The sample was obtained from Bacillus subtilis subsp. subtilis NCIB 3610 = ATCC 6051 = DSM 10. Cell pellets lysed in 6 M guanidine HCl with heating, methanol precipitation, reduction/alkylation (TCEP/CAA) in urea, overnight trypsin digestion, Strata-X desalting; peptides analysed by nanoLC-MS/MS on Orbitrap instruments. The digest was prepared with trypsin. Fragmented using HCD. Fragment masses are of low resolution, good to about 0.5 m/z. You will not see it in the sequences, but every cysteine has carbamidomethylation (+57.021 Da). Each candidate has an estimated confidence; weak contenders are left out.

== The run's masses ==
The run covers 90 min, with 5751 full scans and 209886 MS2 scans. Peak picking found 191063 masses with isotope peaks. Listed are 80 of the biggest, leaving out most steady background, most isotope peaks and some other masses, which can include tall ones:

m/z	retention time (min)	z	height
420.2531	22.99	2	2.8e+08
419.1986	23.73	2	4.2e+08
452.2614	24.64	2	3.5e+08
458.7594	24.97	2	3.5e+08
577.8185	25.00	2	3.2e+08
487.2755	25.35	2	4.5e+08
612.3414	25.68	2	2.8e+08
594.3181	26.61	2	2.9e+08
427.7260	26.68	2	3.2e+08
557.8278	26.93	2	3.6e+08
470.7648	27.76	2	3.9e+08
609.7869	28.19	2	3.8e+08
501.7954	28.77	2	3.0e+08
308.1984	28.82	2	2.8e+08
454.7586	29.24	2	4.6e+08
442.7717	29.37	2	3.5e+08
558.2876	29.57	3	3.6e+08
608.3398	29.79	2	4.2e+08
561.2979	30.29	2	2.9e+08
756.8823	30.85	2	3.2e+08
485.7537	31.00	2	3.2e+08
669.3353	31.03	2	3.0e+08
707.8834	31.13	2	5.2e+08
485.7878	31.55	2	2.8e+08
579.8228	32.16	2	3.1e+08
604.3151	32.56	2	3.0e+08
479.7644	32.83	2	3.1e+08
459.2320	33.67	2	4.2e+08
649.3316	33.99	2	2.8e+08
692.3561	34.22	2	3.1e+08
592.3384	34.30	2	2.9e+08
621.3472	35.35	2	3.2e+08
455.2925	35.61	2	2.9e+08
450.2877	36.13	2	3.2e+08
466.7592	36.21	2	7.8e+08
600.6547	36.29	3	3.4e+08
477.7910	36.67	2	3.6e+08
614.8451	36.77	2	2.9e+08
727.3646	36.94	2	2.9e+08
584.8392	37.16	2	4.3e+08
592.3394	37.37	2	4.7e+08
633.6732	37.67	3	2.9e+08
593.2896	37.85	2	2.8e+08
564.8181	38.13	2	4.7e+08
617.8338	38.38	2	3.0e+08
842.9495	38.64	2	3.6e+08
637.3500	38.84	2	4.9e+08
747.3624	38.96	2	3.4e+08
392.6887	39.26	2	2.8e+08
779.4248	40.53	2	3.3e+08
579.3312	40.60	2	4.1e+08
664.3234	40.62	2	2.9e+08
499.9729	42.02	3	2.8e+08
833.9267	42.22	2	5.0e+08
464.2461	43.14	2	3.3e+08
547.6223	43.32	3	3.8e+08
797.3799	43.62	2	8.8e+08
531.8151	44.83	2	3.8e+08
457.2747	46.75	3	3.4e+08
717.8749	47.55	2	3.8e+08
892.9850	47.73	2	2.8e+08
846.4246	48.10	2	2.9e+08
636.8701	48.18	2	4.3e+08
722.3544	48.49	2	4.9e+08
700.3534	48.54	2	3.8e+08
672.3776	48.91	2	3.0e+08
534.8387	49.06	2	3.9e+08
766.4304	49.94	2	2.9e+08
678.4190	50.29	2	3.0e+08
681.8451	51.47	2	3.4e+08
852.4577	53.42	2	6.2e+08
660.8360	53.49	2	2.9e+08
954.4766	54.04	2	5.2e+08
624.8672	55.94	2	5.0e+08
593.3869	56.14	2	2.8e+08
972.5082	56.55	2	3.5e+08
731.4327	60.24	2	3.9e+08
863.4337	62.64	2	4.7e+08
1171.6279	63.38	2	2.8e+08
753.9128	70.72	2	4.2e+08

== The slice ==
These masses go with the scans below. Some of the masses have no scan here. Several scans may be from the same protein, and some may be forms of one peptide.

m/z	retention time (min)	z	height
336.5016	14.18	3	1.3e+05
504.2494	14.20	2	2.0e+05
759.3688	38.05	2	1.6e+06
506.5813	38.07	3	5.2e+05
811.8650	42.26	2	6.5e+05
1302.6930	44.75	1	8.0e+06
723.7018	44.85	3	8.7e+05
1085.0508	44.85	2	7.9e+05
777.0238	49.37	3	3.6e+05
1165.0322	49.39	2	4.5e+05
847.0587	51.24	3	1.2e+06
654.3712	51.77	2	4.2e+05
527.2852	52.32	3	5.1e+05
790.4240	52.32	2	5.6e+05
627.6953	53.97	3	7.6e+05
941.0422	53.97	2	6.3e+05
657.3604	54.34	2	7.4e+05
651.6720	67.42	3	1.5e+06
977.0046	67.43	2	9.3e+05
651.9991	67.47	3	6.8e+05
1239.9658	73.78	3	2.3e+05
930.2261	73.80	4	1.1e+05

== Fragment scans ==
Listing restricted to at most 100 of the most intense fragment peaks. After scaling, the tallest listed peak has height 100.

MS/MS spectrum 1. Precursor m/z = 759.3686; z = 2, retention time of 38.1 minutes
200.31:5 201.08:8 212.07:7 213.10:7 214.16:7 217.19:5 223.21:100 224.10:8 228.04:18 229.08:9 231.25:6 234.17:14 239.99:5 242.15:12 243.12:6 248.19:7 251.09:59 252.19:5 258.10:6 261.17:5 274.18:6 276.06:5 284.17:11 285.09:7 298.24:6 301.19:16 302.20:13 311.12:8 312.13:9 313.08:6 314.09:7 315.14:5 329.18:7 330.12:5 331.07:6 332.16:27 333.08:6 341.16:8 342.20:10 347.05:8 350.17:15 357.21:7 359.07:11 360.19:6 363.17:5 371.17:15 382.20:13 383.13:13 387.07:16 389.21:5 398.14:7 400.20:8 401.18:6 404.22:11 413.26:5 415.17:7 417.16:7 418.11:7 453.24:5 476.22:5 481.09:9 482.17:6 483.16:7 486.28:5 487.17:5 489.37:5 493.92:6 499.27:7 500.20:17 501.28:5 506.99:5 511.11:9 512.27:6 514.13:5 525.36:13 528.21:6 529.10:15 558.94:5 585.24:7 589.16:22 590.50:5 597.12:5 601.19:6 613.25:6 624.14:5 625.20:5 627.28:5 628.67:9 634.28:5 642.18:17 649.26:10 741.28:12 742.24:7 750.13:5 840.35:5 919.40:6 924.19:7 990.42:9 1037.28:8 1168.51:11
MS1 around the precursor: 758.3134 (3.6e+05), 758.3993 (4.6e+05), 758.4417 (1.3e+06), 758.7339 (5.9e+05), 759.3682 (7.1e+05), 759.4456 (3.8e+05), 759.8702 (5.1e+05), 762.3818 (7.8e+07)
Assignments: 234.17 (y2 +SK); 404.22 (y4 +GL); 649.26 (y6 +MN); 383.13 (y7++ +D); 1168.51 (y10 +MLC); 251.09 (b2 +HI); 350.17 (b3 +V); 481.09 (b4 +M); 329.18 (y3-H2O); 500.20 (y5-H2O); 332.16 (b3-H2O); 223.21 (a2); 453.24 (a4)
Candidate sequences:
- HIVMLCDMNGLSK [0.99]
Protein: Polyketide synthase PksN (pksN, O31782)

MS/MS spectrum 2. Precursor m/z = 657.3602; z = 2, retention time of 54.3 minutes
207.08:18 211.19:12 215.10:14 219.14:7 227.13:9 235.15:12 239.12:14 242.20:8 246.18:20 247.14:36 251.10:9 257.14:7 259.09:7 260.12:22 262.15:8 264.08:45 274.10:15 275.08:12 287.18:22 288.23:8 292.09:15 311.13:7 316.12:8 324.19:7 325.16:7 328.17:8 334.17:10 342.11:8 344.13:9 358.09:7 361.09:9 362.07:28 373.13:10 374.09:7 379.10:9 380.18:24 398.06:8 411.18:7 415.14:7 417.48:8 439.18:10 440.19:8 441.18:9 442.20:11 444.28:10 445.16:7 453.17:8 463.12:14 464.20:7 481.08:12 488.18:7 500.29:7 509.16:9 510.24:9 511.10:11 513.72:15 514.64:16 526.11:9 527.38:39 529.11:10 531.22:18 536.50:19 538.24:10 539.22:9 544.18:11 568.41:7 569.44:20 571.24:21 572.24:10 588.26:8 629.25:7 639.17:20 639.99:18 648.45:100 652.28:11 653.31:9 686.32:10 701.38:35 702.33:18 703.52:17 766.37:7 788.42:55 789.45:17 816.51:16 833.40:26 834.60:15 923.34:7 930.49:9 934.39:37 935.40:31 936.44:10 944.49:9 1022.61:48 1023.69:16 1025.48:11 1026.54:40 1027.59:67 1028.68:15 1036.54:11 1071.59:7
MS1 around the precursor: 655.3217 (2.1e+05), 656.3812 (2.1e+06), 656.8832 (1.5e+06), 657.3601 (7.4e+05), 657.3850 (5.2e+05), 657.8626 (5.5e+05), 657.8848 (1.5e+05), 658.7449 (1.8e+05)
Assignments: 260.12 (y2 +LK); 373.13 (y3 +L); 444.28 (y4 +A); 531.22 (y5 +S); 701.38 (y7 +GL); 788.42 (y8 +S); 1022.61 (y10 +SF); 292.09 (b2 +QY); 379.10 (b3 +S); 526.11 (b4 +F); 242.20 (y2-H2O); 274.10 (b2-H2O); 361.09 (b3-H2O); 362.07 (b3-NH3); 509.16 (b4-NH3); 652.28 (b6-H2O); 766.37 (b7-NH3); 923.34 (b9-H2O); 1036.54 (b10-H2O); 264.08 (a2); 648.45 (parent-H2O++); 702.33 (y7 M+1); 789.45 (y8 M+1); 1023.69 (y10 M+1)
Candidate sequences:
- QYSFSGLSALLK [0.99]
Protein: Polyketide synthase PksN (pksN, O31782)

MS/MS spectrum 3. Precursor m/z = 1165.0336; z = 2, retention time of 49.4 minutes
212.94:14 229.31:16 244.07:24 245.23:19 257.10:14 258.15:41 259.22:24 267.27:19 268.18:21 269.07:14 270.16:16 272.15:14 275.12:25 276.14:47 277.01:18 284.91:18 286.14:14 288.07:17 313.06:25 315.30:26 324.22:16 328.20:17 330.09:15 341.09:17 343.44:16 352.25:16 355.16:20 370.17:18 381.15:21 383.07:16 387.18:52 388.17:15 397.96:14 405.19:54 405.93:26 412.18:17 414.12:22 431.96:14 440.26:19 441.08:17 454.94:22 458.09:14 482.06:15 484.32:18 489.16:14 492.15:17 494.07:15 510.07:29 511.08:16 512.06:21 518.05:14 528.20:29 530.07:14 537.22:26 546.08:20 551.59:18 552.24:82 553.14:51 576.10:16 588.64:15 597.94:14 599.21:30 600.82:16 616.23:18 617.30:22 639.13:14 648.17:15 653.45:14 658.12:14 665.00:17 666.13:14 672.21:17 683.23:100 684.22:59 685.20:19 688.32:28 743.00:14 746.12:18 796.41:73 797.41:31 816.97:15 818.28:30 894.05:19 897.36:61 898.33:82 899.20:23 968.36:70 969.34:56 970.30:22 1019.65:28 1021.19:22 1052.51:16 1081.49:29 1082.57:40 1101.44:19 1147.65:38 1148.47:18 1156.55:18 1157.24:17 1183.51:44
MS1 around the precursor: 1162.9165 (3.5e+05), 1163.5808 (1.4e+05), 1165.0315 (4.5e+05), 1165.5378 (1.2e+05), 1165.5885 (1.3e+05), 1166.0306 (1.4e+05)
Assignments: 276.14 (y2 +EK); 405.19 (y3 +E); 552.24 (y4 +F); 683.23 (y5 +M); 796.41 (y6 +L); 897.36 (y7 +T); 968.36 (y8 +A); 1081.49 (y9 +L); 272.15 (b3 +AAE); 530.07 (b7); 617.30 (b8 +S); 688.32 (b9 +A); 1147.65 (b13); 512.06 (b7-H2O); 599.21 (b8-H2O); 244.07 (a3); 797.41 (y6 M+1); 1148.47 (b13 M+1)
Candidate sequences:
- AAEGGSGSAESDQTLATLMFEEK [0.99]
Protein: Polyketide synthase PksN (pksN, O31782)

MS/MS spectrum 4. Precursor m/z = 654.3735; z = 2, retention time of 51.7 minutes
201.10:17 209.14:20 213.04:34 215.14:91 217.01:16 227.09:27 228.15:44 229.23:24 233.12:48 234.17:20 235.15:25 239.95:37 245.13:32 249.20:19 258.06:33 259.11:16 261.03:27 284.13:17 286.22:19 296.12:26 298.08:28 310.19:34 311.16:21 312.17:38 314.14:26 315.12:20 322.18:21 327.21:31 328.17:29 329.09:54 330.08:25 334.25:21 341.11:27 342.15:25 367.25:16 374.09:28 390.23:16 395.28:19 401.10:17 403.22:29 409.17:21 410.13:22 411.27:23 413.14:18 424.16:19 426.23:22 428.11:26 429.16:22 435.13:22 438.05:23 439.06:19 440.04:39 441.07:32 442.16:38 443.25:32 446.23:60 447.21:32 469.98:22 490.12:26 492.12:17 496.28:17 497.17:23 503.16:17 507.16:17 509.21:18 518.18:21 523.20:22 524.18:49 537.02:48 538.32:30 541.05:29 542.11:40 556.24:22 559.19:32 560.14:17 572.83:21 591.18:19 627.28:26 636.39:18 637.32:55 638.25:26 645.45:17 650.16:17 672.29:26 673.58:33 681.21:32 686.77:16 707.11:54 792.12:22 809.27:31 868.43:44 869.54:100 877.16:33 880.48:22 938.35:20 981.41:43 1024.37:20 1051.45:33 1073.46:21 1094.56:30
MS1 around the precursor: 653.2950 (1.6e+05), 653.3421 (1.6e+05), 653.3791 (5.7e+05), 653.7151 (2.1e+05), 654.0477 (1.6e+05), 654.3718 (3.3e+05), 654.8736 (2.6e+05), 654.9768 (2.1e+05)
Assignments: no ion series assigned
Candidate sequences: no confident match

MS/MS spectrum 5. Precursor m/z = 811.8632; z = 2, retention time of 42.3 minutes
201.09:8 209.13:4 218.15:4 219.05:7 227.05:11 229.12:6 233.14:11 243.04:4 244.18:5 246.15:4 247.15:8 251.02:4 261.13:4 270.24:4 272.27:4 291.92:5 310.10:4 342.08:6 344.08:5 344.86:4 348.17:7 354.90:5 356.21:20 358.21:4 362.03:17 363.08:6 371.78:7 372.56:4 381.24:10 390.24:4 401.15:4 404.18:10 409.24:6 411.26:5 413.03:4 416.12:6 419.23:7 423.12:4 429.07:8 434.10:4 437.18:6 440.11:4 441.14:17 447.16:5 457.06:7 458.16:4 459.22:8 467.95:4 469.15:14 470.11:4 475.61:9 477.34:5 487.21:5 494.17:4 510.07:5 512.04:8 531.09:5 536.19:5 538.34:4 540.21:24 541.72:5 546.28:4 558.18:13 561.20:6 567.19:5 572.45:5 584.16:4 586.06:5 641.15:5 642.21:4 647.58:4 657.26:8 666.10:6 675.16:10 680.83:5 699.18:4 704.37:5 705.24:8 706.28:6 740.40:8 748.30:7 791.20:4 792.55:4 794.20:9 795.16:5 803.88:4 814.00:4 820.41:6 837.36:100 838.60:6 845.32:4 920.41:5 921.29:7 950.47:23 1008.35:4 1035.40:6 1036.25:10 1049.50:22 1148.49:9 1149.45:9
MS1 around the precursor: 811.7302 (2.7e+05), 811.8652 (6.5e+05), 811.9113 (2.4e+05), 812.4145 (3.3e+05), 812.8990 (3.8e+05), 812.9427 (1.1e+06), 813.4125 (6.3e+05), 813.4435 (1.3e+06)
Assignments: 434.10 (y3 +CVR); 704.37 (y6 +GNV); 920.41 (y8 +ES); 1035.40 (y9 +D); 1148.49 (y10 +L); 247.15 (b2 +DM); 362.03 (b3 +D); 229.12 (b2-H2O); 344.08 (b3-H2O); 457.06 (b4-H2O); 219.05 (a2); 447.16 (a4); 675.16 (a6)
Candidate sequences:
- DMDILDESGNVCVR [0.90]
Protein: Polyketide synthase PksN (pksN, O31782)

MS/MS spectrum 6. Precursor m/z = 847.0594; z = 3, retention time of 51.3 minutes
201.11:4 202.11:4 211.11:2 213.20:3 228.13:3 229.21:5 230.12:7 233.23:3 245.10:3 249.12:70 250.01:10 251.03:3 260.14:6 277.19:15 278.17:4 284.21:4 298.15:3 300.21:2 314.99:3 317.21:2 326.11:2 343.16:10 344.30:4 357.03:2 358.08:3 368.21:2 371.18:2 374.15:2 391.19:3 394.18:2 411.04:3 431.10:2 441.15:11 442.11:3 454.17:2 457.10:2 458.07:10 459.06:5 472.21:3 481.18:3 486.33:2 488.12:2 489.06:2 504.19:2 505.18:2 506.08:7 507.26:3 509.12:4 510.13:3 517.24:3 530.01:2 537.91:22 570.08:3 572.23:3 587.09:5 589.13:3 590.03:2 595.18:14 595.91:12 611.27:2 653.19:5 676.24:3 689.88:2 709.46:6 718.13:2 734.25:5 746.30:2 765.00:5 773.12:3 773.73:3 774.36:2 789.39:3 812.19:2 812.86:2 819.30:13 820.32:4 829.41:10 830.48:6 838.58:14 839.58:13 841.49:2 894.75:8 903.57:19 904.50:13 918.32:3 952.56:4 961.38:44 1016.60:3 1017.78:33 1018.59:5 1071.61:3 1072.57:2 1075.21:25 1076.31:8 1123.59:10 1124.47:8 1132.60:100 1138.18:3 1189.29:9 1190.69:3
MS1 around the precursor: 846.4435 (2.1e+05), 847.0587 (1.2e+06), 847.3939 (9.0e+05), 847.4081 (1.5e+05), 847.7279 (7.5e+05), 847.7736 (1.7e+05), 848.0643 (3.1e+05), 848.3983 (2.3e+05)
Assignments: 458.07 (y3 +PWR); 589.13 (y4 +M); 676.24 (y5 +S); 789.39 (y6 +I); 918.32 (y7 +E); 537.91 (y8++ +R); 1189.29 (y9 +D); 595.18 (y9++); 838.58 (y13++); 903.57 (y14++ +E); 961.38 (y15++ +D); 1017.78 (y16++ +L); 1075.21 (y17++ +D); 277.19 (b2 +YI); 391.19 (b3 +N); 506.08 (b4 +D); 734.25 (b6 +LD); 343.16 (y2-H2O); 441.15 (y3-NH3); 249.12 (a2); 442.11 (y3-NH3 M+1)
Candidate sequences:
- YINDLDEMQIDDREISMPWR [0.99]
Protein: Polyketide synthase PksN (pksN, O31782)

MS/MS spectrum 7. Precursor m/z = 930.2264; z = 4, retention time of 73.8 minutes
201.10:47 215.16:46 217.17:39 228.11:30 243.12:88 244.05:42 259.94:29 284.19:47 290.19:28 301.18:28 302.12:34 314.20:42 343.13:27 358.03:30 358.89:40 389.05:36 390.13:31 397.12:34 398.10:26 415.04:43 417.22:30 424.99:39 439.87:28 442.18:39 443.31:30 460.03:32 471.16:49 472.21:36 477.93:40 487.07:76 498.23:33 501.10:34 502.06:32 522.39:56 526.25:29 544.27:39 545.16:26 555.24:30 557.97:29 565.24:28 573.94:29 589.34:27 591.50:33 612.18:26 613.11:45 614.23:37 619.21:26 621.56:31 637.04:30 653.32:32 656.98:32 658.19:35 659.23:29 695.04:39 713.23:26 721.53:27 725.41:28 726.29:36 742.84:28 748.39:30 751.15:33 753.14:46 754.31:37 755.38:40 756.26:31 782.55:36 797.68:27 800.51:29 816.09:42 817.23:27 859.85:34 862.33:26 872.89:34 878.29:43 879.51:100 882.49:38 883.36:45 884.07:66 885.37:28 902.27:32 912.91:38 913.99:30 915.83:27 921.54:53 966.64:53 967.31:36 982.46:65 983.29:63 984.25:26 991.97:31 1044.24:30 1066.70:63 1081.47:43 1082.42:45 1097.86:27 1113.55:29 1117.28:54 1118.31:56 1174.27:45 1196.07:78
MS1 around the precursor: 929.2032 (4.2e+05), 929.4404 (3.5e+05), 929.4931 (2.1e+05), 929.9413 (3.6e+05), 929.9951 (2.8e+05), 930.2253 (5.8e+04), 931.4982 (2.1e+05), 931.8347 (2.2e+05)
Assignments: 725.41 (y7); 915.83 (y17++); 966.64 (y18++ +T); 1066.70 (y20++ +SI); 1117.28 (y21++ +T); 228.11 (b2 +QV); 343.13 (b3 +D); 442.18 (b4 +V); 526.25 (b5-NH3); 1113.55 (b11-NH3)
Candidate sequences:
- QVDVTQTEAASELITSITSDYEDLNGVIHSAGLIK [0.90]
Protein: Polyketide synthase PksN (pksN, O31782)

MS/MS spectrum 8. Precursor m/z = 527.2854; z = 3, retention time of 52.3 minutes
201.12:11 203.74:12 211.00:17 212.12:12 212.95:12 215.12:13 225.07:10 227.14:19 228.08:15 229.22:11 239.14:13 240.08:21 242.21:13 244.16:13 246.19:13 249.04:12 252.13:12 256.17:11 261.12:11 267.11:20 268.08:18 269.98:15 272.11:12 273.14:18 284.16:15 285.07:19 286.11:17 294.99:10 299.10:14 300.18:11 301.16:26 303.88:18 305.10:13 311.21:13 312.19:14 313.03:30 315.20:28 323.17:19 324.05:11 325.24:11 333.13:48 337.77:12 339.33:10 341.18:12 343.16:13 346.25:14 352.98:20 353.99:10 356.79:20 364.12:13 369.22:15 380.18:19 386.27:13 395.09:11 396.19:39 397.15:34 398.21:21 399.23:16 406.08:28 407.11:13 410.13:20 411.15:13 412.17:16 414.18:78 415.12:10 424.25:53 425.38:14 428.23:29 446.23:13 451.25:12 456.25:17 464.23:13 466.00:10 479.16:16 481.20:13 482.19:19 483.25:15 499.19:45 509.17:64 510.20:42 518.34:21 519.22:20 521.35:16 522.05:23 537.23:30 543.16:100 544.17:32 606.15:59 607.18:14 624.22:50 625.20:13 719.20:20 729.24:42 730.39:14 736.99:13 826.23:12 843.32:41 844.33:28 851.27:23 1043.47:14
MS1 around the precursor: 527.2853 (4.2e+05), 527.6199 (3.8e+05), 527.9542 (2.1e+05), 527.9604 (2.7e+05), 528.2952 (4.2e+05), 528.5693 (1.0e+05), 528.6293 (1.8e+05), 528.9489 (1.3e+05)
Assignments: 333.13 (y2 +WK); 446.23 (y3 +L); 543.16 (y4 +P); 729.24 (y5 +W); 843.32 (y6 +N); 1043.47 (y8 +SI); 323.17 (b3 +HGQ); 424.25 (b4 +T); 537.23 (b5 +L); 313.03 (b6++ +S); 369.22 (b7++ +I); 851.27 (b8 +N); 406.08 (b4-H2O); 624.22 (b6 or b11++); 521.35 (parent-H2O+++); 425.38 (b4 M+1); 544.17 (y4 M+1); 730.39 (y5 M+1); 844.33 (y6 M+1)
Candidate sequences:
- HGQTLSINWPLWK [0.99]
Protein: Polyketide synthase PksN (pksN, O31782)

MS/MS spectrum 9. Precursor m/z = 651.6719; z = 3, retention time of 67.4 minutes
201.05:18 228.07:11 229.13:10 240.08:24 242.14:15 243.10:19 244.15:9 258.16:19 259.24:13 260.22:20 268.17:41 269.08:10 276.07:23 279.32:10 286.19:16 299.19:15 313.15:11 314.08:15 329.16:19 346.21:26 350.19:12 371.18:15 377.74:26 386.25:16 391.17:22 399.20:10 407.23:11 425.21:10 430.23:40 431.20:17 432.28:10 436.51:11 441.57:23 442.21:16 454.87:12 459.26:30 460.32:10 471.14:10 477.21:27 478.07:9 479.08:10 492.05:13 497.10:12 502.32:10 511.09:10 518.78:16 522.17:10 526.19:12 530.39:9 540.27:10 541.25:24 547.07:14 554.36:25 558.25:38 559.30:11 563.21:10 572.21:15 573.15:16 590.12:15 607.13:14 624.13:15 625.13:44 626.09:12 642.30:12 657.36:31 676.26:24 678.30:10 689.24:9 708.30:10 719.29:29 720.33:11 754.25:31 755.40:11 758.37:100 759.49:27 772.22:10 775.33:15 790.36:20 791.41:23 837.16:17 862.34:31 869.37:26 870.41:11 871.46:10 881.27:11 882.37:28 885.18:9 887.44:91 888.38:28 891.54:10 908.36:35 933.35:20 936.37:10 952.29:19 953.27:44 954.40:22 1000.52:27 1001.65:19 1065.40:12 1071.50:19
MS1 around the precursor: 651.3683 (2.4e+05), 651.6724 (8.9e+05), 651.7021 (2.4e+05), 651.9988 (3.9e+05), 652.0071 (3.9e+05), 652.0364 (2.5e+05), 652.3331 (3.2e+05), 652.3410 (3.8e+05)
Assignments: 260.22 (y2 +LK); 430.23 (y4 +GL); 558.25 (y5 +Q); 657.36 (y6 +V); 758.37 (y7 +T); 887.44 (y8 +E); 1000.52 (y9 +L); 1071.50 (y10 +A); 276.07 (b2 +FQ); 391.17 (b3 +D); 625.13 (b5 +YA); 754.25 (b6 +E); 882.37 (b7 +Q); 953.27 (b8 +A); 477.21 (b8++); 242.14 (y2-H2O); 243.10 (y2-NH3); 540.27 (y5-H2O); 541.25 (y5-NH3); 607.13 (b5-H2O); 559.30 (y5 M+1); 626.09 (b5 M+1); 755.40 (b6 M+1); 759.49 (y7 M+1); 888.38 (y8 M+1); 954.40 (b8 M+1); 1001.65 (y9 M+1)
Candidate sequences:
- FQDYAEQALETVQGLLK [0.99]
Protein: Polyketide synthase PksN (pksN, O31782)

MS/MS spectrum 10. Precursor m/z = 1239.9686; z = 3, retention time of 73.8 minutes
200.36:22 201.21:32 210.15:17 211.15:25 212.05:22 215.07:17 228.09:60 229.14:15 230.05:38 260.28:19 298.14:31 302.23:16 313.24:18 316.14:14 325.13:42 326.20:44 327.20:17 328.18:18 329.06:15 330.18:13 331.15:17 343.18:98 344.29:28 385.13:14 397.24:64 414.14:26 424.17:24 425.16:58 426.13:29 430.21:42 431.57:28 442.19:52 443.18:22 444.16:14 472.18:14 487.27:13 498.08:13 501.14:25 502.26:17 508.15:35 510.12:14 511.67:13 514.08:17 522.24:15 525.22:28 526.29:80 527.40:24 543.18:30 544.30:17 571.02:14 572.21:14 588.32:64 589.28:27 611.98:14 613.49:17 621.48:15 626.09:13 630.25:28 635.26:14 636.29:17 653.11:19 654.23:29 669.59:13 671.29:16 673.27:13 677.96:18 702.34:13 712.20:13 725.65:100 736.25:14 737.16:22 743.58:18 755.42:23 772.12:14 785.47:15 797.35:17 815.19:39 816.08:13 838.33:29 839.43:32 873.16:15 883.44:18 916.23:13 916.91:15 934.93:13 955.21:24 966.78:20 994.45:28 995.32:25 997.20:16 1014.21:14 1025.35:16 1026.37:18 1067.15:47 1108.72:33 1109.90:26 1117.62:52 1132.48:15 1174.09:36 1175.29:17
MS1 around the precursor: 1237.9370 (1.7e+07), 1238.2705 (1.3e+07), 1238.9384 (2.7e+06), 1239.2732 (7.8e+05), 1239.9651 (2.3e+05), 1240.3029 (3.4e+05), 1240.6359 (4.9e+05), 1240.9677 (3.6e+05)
The same neutral mass as scan 7, at another charge and at about the same time. Recurring here: that scan's b2, b3, b4, y7 and y18++.
Assignments: 260.28 (y2 +IK); 430.21 (y4 +GL); 501.14 (y5 +A); 588.32 (y6 +S); 725.65 (y7 +H); 838.33 (y8 +I); 994.45 (y10 +GV); 1108.72 (y11 +N); 815.19 (y15++); 966.78 (y18++ +TSD); 1174.09 (y22++); 228.09 (b2 +QV); 343.18 (b3 +D); 442.19 (b4 +V); 543.18 (b5 +T); 671.29 (b6 +Q); 325.13 (b3-H2O); 424.17 (b4-H2O); 425.16 (b4-NH3); 525.22 (b5-H2O); 654.23 (b6-NH3); 916.23 (y17++ or y26+++); 589.28 (y6 M+1); 1109.90 (y11 M+1)
Candidate sequences:
- QVDVTQTEAASELITSITSDYEDLNGVIHSAGLIK [0.99]
Protein: Polyketide synthase PksN (pksN, O31782)

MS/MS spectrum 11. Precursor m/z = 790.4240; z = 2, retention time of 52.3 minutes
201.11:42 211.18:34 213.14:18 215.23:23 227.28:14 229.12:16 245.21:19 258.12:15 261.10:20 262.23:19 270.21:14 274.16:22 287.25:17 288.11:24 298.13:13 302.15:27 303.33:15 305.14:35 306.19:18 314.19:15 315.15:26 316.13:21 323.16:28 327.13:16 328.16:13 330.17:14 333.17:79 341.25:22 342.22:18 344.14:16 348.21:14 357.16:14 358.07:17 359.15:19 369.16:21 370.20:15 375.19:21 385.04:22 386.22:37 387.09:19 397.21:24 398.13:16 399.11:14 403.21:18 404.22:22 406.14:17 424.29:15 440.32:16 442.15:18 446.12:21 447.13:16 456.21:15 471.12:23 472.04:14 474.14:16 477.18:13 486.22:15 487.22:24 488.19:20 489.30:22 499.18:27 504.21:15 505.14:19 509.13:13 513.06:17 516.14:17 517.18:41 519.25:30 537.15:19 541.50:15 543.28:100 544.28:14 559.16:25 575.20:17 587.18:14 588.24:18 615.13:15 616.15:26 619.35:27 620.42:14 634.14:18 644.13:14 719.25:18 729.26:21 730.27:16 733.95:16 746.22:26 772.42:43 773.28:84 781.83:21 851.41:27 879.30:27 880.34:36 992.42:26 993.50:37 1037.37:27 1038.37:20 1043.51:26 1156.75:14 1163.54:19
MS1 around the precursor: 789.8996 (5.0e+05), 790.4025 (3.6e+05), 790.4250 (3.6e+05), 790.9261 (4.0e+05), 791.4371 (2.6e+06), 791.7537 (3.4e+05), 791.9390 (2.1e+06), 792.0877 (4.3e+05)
Same neutral mass as scan 8, at another charge and at about the same time. The peaks in common include that scan's b4, b5, b8, y2, y3, y4, y5 and y8.
Assignments: 333.17 (y2 +WK); 446.12 (y3 +L); 543.28 (y4 +P); 729.26 (y5 +W); 1043.51 (y8 +SIN); 1156.75 (y9 +L); 323.16 (b3 +HGQ); 424.29 (b4 +T); 537.15 (b5 +L); 851.41 (b8 +SIN); 315.15 (y2-H2O); 305.14 (b3-H2O); 406.14 (b4-H2O); 519.25 (b5-H2O); 544.28 (y4 M+1)
Candidate sequences:
- HGQTLSINWPLWK [0.99]
Protein: Polyketide synthase PksN (pksN, O31782)

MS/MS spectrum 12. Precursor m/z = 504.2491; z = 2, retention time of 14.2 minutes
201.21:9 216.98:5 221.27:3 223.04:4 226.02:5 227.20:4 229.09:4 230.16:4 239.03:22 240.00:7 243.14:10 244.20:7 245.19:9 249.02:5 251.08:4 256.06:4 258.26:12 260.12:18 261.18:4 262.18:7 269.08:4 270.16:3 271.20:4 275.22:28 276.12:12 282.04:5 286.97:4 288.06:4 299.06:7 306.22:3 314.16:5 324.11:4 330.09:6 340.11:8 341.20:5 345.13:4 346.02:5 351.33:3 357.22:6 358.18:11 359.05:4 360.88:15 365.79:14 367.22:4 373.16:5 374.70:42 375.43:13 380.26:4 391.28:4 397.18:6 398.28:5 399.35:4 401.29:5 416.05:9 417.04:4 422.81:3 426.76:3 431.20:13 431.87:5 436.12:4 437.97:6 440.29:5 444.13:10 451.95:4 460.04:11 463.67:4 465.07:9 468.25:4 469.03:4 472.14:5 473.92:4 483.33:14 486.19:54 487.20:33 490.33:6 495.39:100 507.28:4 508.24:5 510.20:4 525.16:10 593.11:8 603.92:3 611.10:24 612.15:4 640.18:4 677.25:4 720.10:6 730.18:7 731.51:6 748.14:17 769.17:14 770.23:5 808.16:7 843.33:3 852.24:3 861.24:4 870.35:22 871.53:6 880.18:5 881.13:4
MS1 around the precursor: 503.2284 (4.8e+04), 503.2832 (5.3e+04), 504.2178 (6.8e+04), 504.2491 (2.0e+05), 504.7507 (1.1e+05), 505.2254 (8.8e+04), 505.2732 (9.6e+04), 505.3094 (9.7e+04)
Assignments: 260.12 (y2 +IK); 397.18 (y3 +H); 525.16 (y4 +Q); 769.17 (y6 +ED); 870.35 (y7 +T); 239.03 (b2 +HT); 611.10 (b5 +EDQ); 748.14 (b6 +H); 374.70 (b6++); 861.24 (b7 +I); 431.20 (b7++); 243.14 (y2-NH3); 465.07 (b4-H2O); 593.11 (b5-H2O); 730.18 (b6-H2O); 843.33 (b7-H2O); 340.11 (a3); 495.39 (parent-H2O++); 612.15 (b5 M+1); 770.23 (y6 M+1); 871.53 (y7 M+1)
Candidate sequences:
- HTEDQHIK [0.99]
Protein: Polyketide synthase PksN (pksN, O31782)

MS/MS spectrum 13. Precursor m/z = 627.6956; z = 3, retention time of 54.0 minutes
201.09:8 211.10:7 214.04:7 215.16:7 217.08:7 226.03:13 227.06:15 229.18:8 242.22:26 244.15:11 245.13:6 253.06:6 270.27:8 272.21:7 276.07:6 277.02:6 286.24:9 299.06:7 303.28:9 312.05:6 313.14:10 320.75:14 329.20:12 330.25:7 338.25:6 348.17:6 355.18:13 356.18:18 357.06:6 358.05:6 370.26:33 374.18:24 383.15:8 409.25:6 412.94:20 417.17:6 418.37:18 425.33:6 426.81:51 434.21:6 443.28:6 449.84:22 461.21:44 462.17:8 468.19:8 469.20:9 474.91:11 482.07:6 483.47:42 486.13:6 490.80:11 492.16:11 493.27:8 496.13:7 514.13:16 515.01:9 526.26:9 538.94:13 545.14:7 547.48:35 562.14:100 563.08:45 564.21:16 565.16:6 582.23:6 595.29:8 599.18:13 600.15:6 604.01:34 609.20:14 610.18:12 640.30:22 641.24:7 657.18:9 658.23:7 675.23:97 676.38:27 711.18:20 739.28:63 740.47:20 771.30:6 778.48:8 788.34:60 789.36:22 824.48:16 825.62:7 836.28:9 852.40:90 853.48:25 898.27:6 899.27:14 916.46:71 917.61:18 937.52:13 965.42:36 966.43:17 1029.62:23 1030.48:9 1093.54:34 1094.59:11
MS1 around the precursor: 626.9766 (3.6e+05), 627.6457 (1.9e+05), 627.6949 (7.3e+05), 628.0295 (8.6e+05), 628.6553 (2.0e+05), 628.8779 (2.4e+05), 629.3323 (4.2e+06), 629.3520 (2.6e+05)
Assignments: 374.18 (y3 +AQR); 461.21 (y4 +S); 562.14 (y5 +T); 675.23 (y6 +L); 338.25 (y6++); 788.34 (y7 +L); 916.46 (y8 +Q); 1029.62 (y9 +I); 244.15 (b2 +SR); 469.20 (b4 +PQ); 526.26 (b5 +G); 640.30 (b6 +N); 320.75 (b6++); 739.28 (b7 +V); 370.26 (b7++); 852.40 (b8 +L); 426.81 (b8++); 965.42 (b9 +I); 483.47 (b9++); 1093.54 (b10 +Q); 547.48 (b10++); 604.01 (b11++ +L); 356.18 (y3-H2O); 226.03 (b2-H2O); 227.06 (b2-NH3); 313.14 (a3); 462.17 (y4 M+1); 563.08 (y5 M+1); 641.24 (b6 M+1); 676.38 (y6 M+1); 740.47 (b7 M+1); 789.36 (y7 M+1); 853.48 (b8 M+1); 917.61 (y8 M+1); 966.43 (b9 M+1); 1030.48 (y9 M+1); 1094.59 (b10 M+1)
Candidate sequences:
- SRPQGNVLIQLLTSAQR [0.99]
Protein: Polyketide synthase PksN (pksN, O31782)

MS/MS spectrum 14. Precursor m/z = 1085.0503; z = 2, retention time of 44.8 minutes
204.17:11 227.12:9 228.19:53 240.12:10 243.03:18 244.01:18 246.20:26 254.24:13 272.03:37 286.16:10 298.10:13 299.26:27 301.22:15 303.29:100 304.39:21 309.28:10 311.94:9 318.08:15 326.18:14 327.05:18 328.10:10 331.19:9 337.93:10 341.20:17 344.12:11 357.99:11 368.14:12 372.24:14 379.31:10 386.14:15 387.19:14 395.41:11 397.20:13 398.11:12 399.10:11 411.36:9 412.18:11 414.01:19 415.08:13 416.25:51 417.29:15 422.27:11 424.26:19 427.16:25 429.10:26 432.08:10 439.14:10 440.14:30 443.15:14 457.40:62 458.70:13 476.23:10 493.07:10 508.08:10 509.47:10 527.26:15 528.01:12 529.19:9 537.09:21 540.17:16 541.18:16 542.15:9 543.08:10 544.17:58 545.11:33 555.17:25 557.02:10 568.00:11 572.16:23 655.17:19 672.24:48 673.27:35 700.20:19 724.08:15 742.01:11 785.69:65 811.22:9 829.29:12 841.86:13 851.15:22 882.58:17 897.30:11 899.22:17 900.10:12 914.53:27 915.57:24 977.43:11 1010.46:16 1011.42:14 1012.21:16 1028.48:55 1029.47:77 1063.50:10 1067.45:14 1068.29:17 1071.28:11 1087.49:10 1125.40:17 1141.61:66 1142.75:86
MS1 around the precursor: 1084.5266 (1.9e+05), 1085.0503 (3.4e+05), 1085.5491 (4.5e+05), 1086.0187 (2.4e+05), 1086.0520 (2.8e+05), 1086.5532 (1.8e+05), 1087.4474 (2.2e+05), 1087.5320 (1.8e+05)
Assignments: 246.20 (y2 +AR); 303.29 (y3 +G); 416.25 (y4 +L); 544.17 (y5 +Q); 672.24 (y6 +Q); 785.69 (y7 +L); 914.53 (y8 +E); 1141.61 (y10 +LN); 272.03 (b3 +SAL); 386.14 (b4 +N); 457.40 (b5 +A); 572.16 (b6 +D); 700.20 (b7 +Q); 228.19 (y2-H2O); 254.24 (b3-H2O); 368.14 (b4-H2O); 439.14 (b5-H2O); 440.14 (b5-NH3); 555.17 (b6-NH3); 811.22 (b8-NH3); 1010.46 (b10-H2O or y9-H2O); 1028.48 (y9 or b10); 417.29 (y4 M+1)
Candidate sequences:
- SALNADQQAELNELQQLGAR [0.99]
Protein: Polyketide synthase PksN (pksN, O31782)

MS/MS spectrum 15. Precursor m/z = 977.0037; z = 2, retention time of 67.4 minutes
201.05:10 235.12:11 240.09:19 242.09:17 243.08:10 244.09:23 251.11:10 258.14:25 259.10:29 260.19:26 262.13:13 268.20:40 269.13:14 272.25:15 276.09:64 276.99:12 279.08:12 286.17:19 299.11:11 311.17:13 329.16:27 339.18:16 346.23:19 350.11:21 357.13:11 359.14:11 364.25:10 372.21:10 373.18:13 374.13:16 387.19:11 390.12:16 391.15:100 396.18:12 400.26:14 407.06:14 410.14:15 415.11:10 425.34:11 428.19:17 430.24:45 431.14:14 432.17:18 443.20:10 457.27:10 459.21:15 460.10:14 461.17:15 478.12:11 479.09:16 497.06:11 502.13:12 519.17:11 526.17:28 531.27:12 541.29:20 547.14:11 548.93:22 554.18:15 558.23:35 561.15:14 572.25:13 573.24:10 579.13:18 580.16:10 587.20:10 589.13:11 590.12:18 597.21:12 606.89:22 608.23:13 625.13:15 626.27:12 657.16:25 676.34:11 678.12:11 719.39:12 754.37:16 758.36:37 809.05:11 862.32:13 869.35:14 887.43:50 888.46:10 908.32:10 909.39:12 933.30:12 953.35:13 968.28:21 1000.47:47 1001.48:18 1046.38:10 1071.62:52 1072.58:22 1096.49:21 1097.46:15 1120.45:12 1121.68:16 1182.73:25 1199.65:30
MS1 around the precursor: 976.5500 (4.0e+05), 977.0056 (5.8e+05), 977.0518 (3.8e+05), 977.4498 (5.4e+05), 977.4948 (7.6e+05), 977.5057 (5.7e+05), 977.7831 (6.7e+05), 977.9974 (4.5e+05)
The same neutral mass as scan 9, in a different charge state and at about the same time. Recurring here: scan 9's b8, y2, y4, y5, y7, y8, y9 and y10.
Assignments: 260.19 (y2 +LK); 373.18 (y3 +L); 430.24 (y4 +G); 558.23 (y5 +Q); 758.36 (y7 +TV); 887.43 (y8 +E); 1000.47 (y9 +L); 1071.62 (y10 +A); 1199.65 (y11 +Q); 276.09 (b2 +FQ); 391.15 (b3 +D); 554.18 (b4 +Y); 625.13 (b5 +A); 754.37 (b6 +E); 953.35 (b8 +QA); 242.09 (y2-H2O); 541.29 (y5-NH3); 258.14 (b2-H2O); 259.10 (b2-NH3); 374.13 (b3-NH3); 608.23 (b5-NH3); 526.17 (a4); 597.21 (a5); 431.14 (y4 M+1); 888.46 (y8 M+1); 1001.48 (y9 M+1); 1072.58 (y10 M+1)
Candidate sequences:
- FQDYAEQALETVQGLLK [0.99]
Protein: Polyketide synthase PksN (pksN, O31782)

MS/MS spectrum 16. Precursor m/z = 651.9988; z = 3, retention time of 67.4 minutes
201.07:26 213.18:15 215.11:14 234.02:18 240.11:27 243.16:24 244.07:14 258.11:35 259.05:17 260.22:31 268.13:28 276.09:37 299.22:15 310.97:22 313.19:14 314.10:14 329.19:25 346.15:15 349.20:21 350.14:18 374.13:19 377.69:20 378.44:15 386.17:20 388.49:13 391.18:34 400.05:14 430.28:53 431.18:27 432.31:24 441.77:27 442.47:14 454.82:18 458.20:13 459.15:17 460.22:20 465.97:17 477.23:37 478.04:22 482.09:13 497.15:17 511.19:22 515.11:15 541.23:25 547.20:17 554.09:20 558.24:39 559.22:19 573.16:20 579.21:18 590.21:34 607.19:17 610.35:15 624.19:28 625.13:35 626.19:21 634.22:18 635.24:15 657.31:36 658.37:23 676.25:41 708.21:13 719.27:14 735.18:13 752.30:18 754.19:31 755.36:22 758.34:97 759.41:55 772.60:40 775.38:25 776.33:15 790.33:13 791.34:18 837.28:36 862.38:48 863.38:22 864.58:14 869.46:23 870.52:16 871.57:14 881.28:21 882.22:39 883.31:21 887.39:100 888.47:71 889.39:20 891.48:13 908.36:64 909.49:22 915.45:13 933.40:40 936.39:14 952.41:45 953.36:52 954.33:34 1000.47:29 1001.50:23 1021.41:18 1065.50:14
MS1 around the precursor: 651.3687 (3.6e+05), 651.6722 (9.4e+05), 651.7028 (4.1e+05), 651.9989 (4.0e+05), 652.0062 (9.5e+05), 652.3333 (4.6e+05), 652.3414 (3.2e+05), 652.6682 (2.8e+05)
Against scan 9, the neutral mass is about 0.98 Da heavier. Recurring here: that scan's b3, b5, b6, b7, b8, b8++, y2 and y4.
Assignments: 260.22 (y2 +LK); 430.28 (y4 +GL); 658.37 (y6 +VQ[Deamidated]); 759.41 (y7 +T); 276.09 (b2 +FQ); 391.18 (b3 +D); 554.09 (b4 +Y); 625.13 (b5 +A); 754.19 (b6 +E); 882.22 (b7 +Q); 953.36 (b8 +A); 477.23 (b8++); 791.34 (b14++); 243.16 (y2-NH3); 258.11 (b2-H2O); 374.13 (b3-NH3); 607.19 (b5-H2O); 883.31 (b7 M+1); 954.33 (b8 M+1)
Candidate sequences:
- FQDYAEQALETVQ[Deamidated]GLLK [0.50]
- FQDYAEQ[Deamidated]ALETVQGLLK [0.10]
- FQDYAEQALETVQGLLK selected as M+1 [0.05]
Protein: Polyketide synthase PksN (pksN, O31782), if the peptide is right

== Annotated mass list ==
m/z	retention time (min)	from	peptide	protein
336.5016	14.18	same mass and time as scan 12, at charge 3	HTEDQHIK	pksN
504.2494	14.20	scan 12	HTEDQHIK	pksN
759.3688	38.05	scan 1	HIVMLCDMNGLSK	pksN
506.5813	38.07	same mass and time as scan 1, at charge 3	HIVMLCDMNGLSK	pksN
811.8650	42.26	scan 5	DMDILDESGNVCVR	pksN
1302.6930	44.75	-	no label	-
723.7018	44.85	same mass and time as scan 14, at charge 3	SALNADQQAELNELQQLGAR	pksN
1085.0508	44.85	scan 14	SALNADQQAELNELQQLGAR	pksN
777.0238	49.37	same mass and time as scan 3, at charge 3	AAEGGSGSAESDQTLATLMFEEK	pksN
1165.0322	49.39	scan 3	AAEGGSGSAESDQTLATLMFEEK	pksN
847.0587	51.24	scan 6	YINDLDEMQIDDREISMPWR	pksN
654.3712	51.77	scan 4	no label	-
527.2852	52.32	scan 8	HGQTLSINWPLWK	pksN
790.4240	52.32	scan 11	HGQTLSINWPLWK	pksN
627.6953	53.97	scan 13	SRPQGNVLIQLLTSAQR	pksN
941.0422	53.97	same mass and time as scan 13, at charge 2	SRPQGNVLIQLLTSAQR	pksN
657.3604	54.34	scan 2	QYSFSGLSALLK	pksN
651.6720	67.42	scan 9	FQDYAEQALETVQGLLK	pksN
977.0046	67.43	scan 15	FQDYAEQALETVQGLLK	pksN
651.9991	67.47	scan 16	FQDYAEQALETVQ[Deamidated]GLLK (uncertain)	pksN, if the peptide is right
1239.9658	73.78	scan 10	QVDVTQTEAASELITSITSDYEDLNGVIHSAGLIK	pksN
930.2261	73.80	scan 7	QVDVTQTEAASELITSITSDYEDLNGVIHSAGLIK	pksN

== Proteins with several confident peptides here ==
- Scans 1, 2, 3, 5, 6, 7, 8, 9, 10, 11, 12, 13, 14 and 15: 11 peptides of Polyketide synthase PksN (pksN, O31782). These scans cover residues 3464-3477, 3485-3507, 3525-3537, 3563-3596, 3598-3609, 3644-3651, 3658-3677, 3714-3733, 3738-3772 and 3852-3864 of its 5488 residues. Scan 16 may belong here too.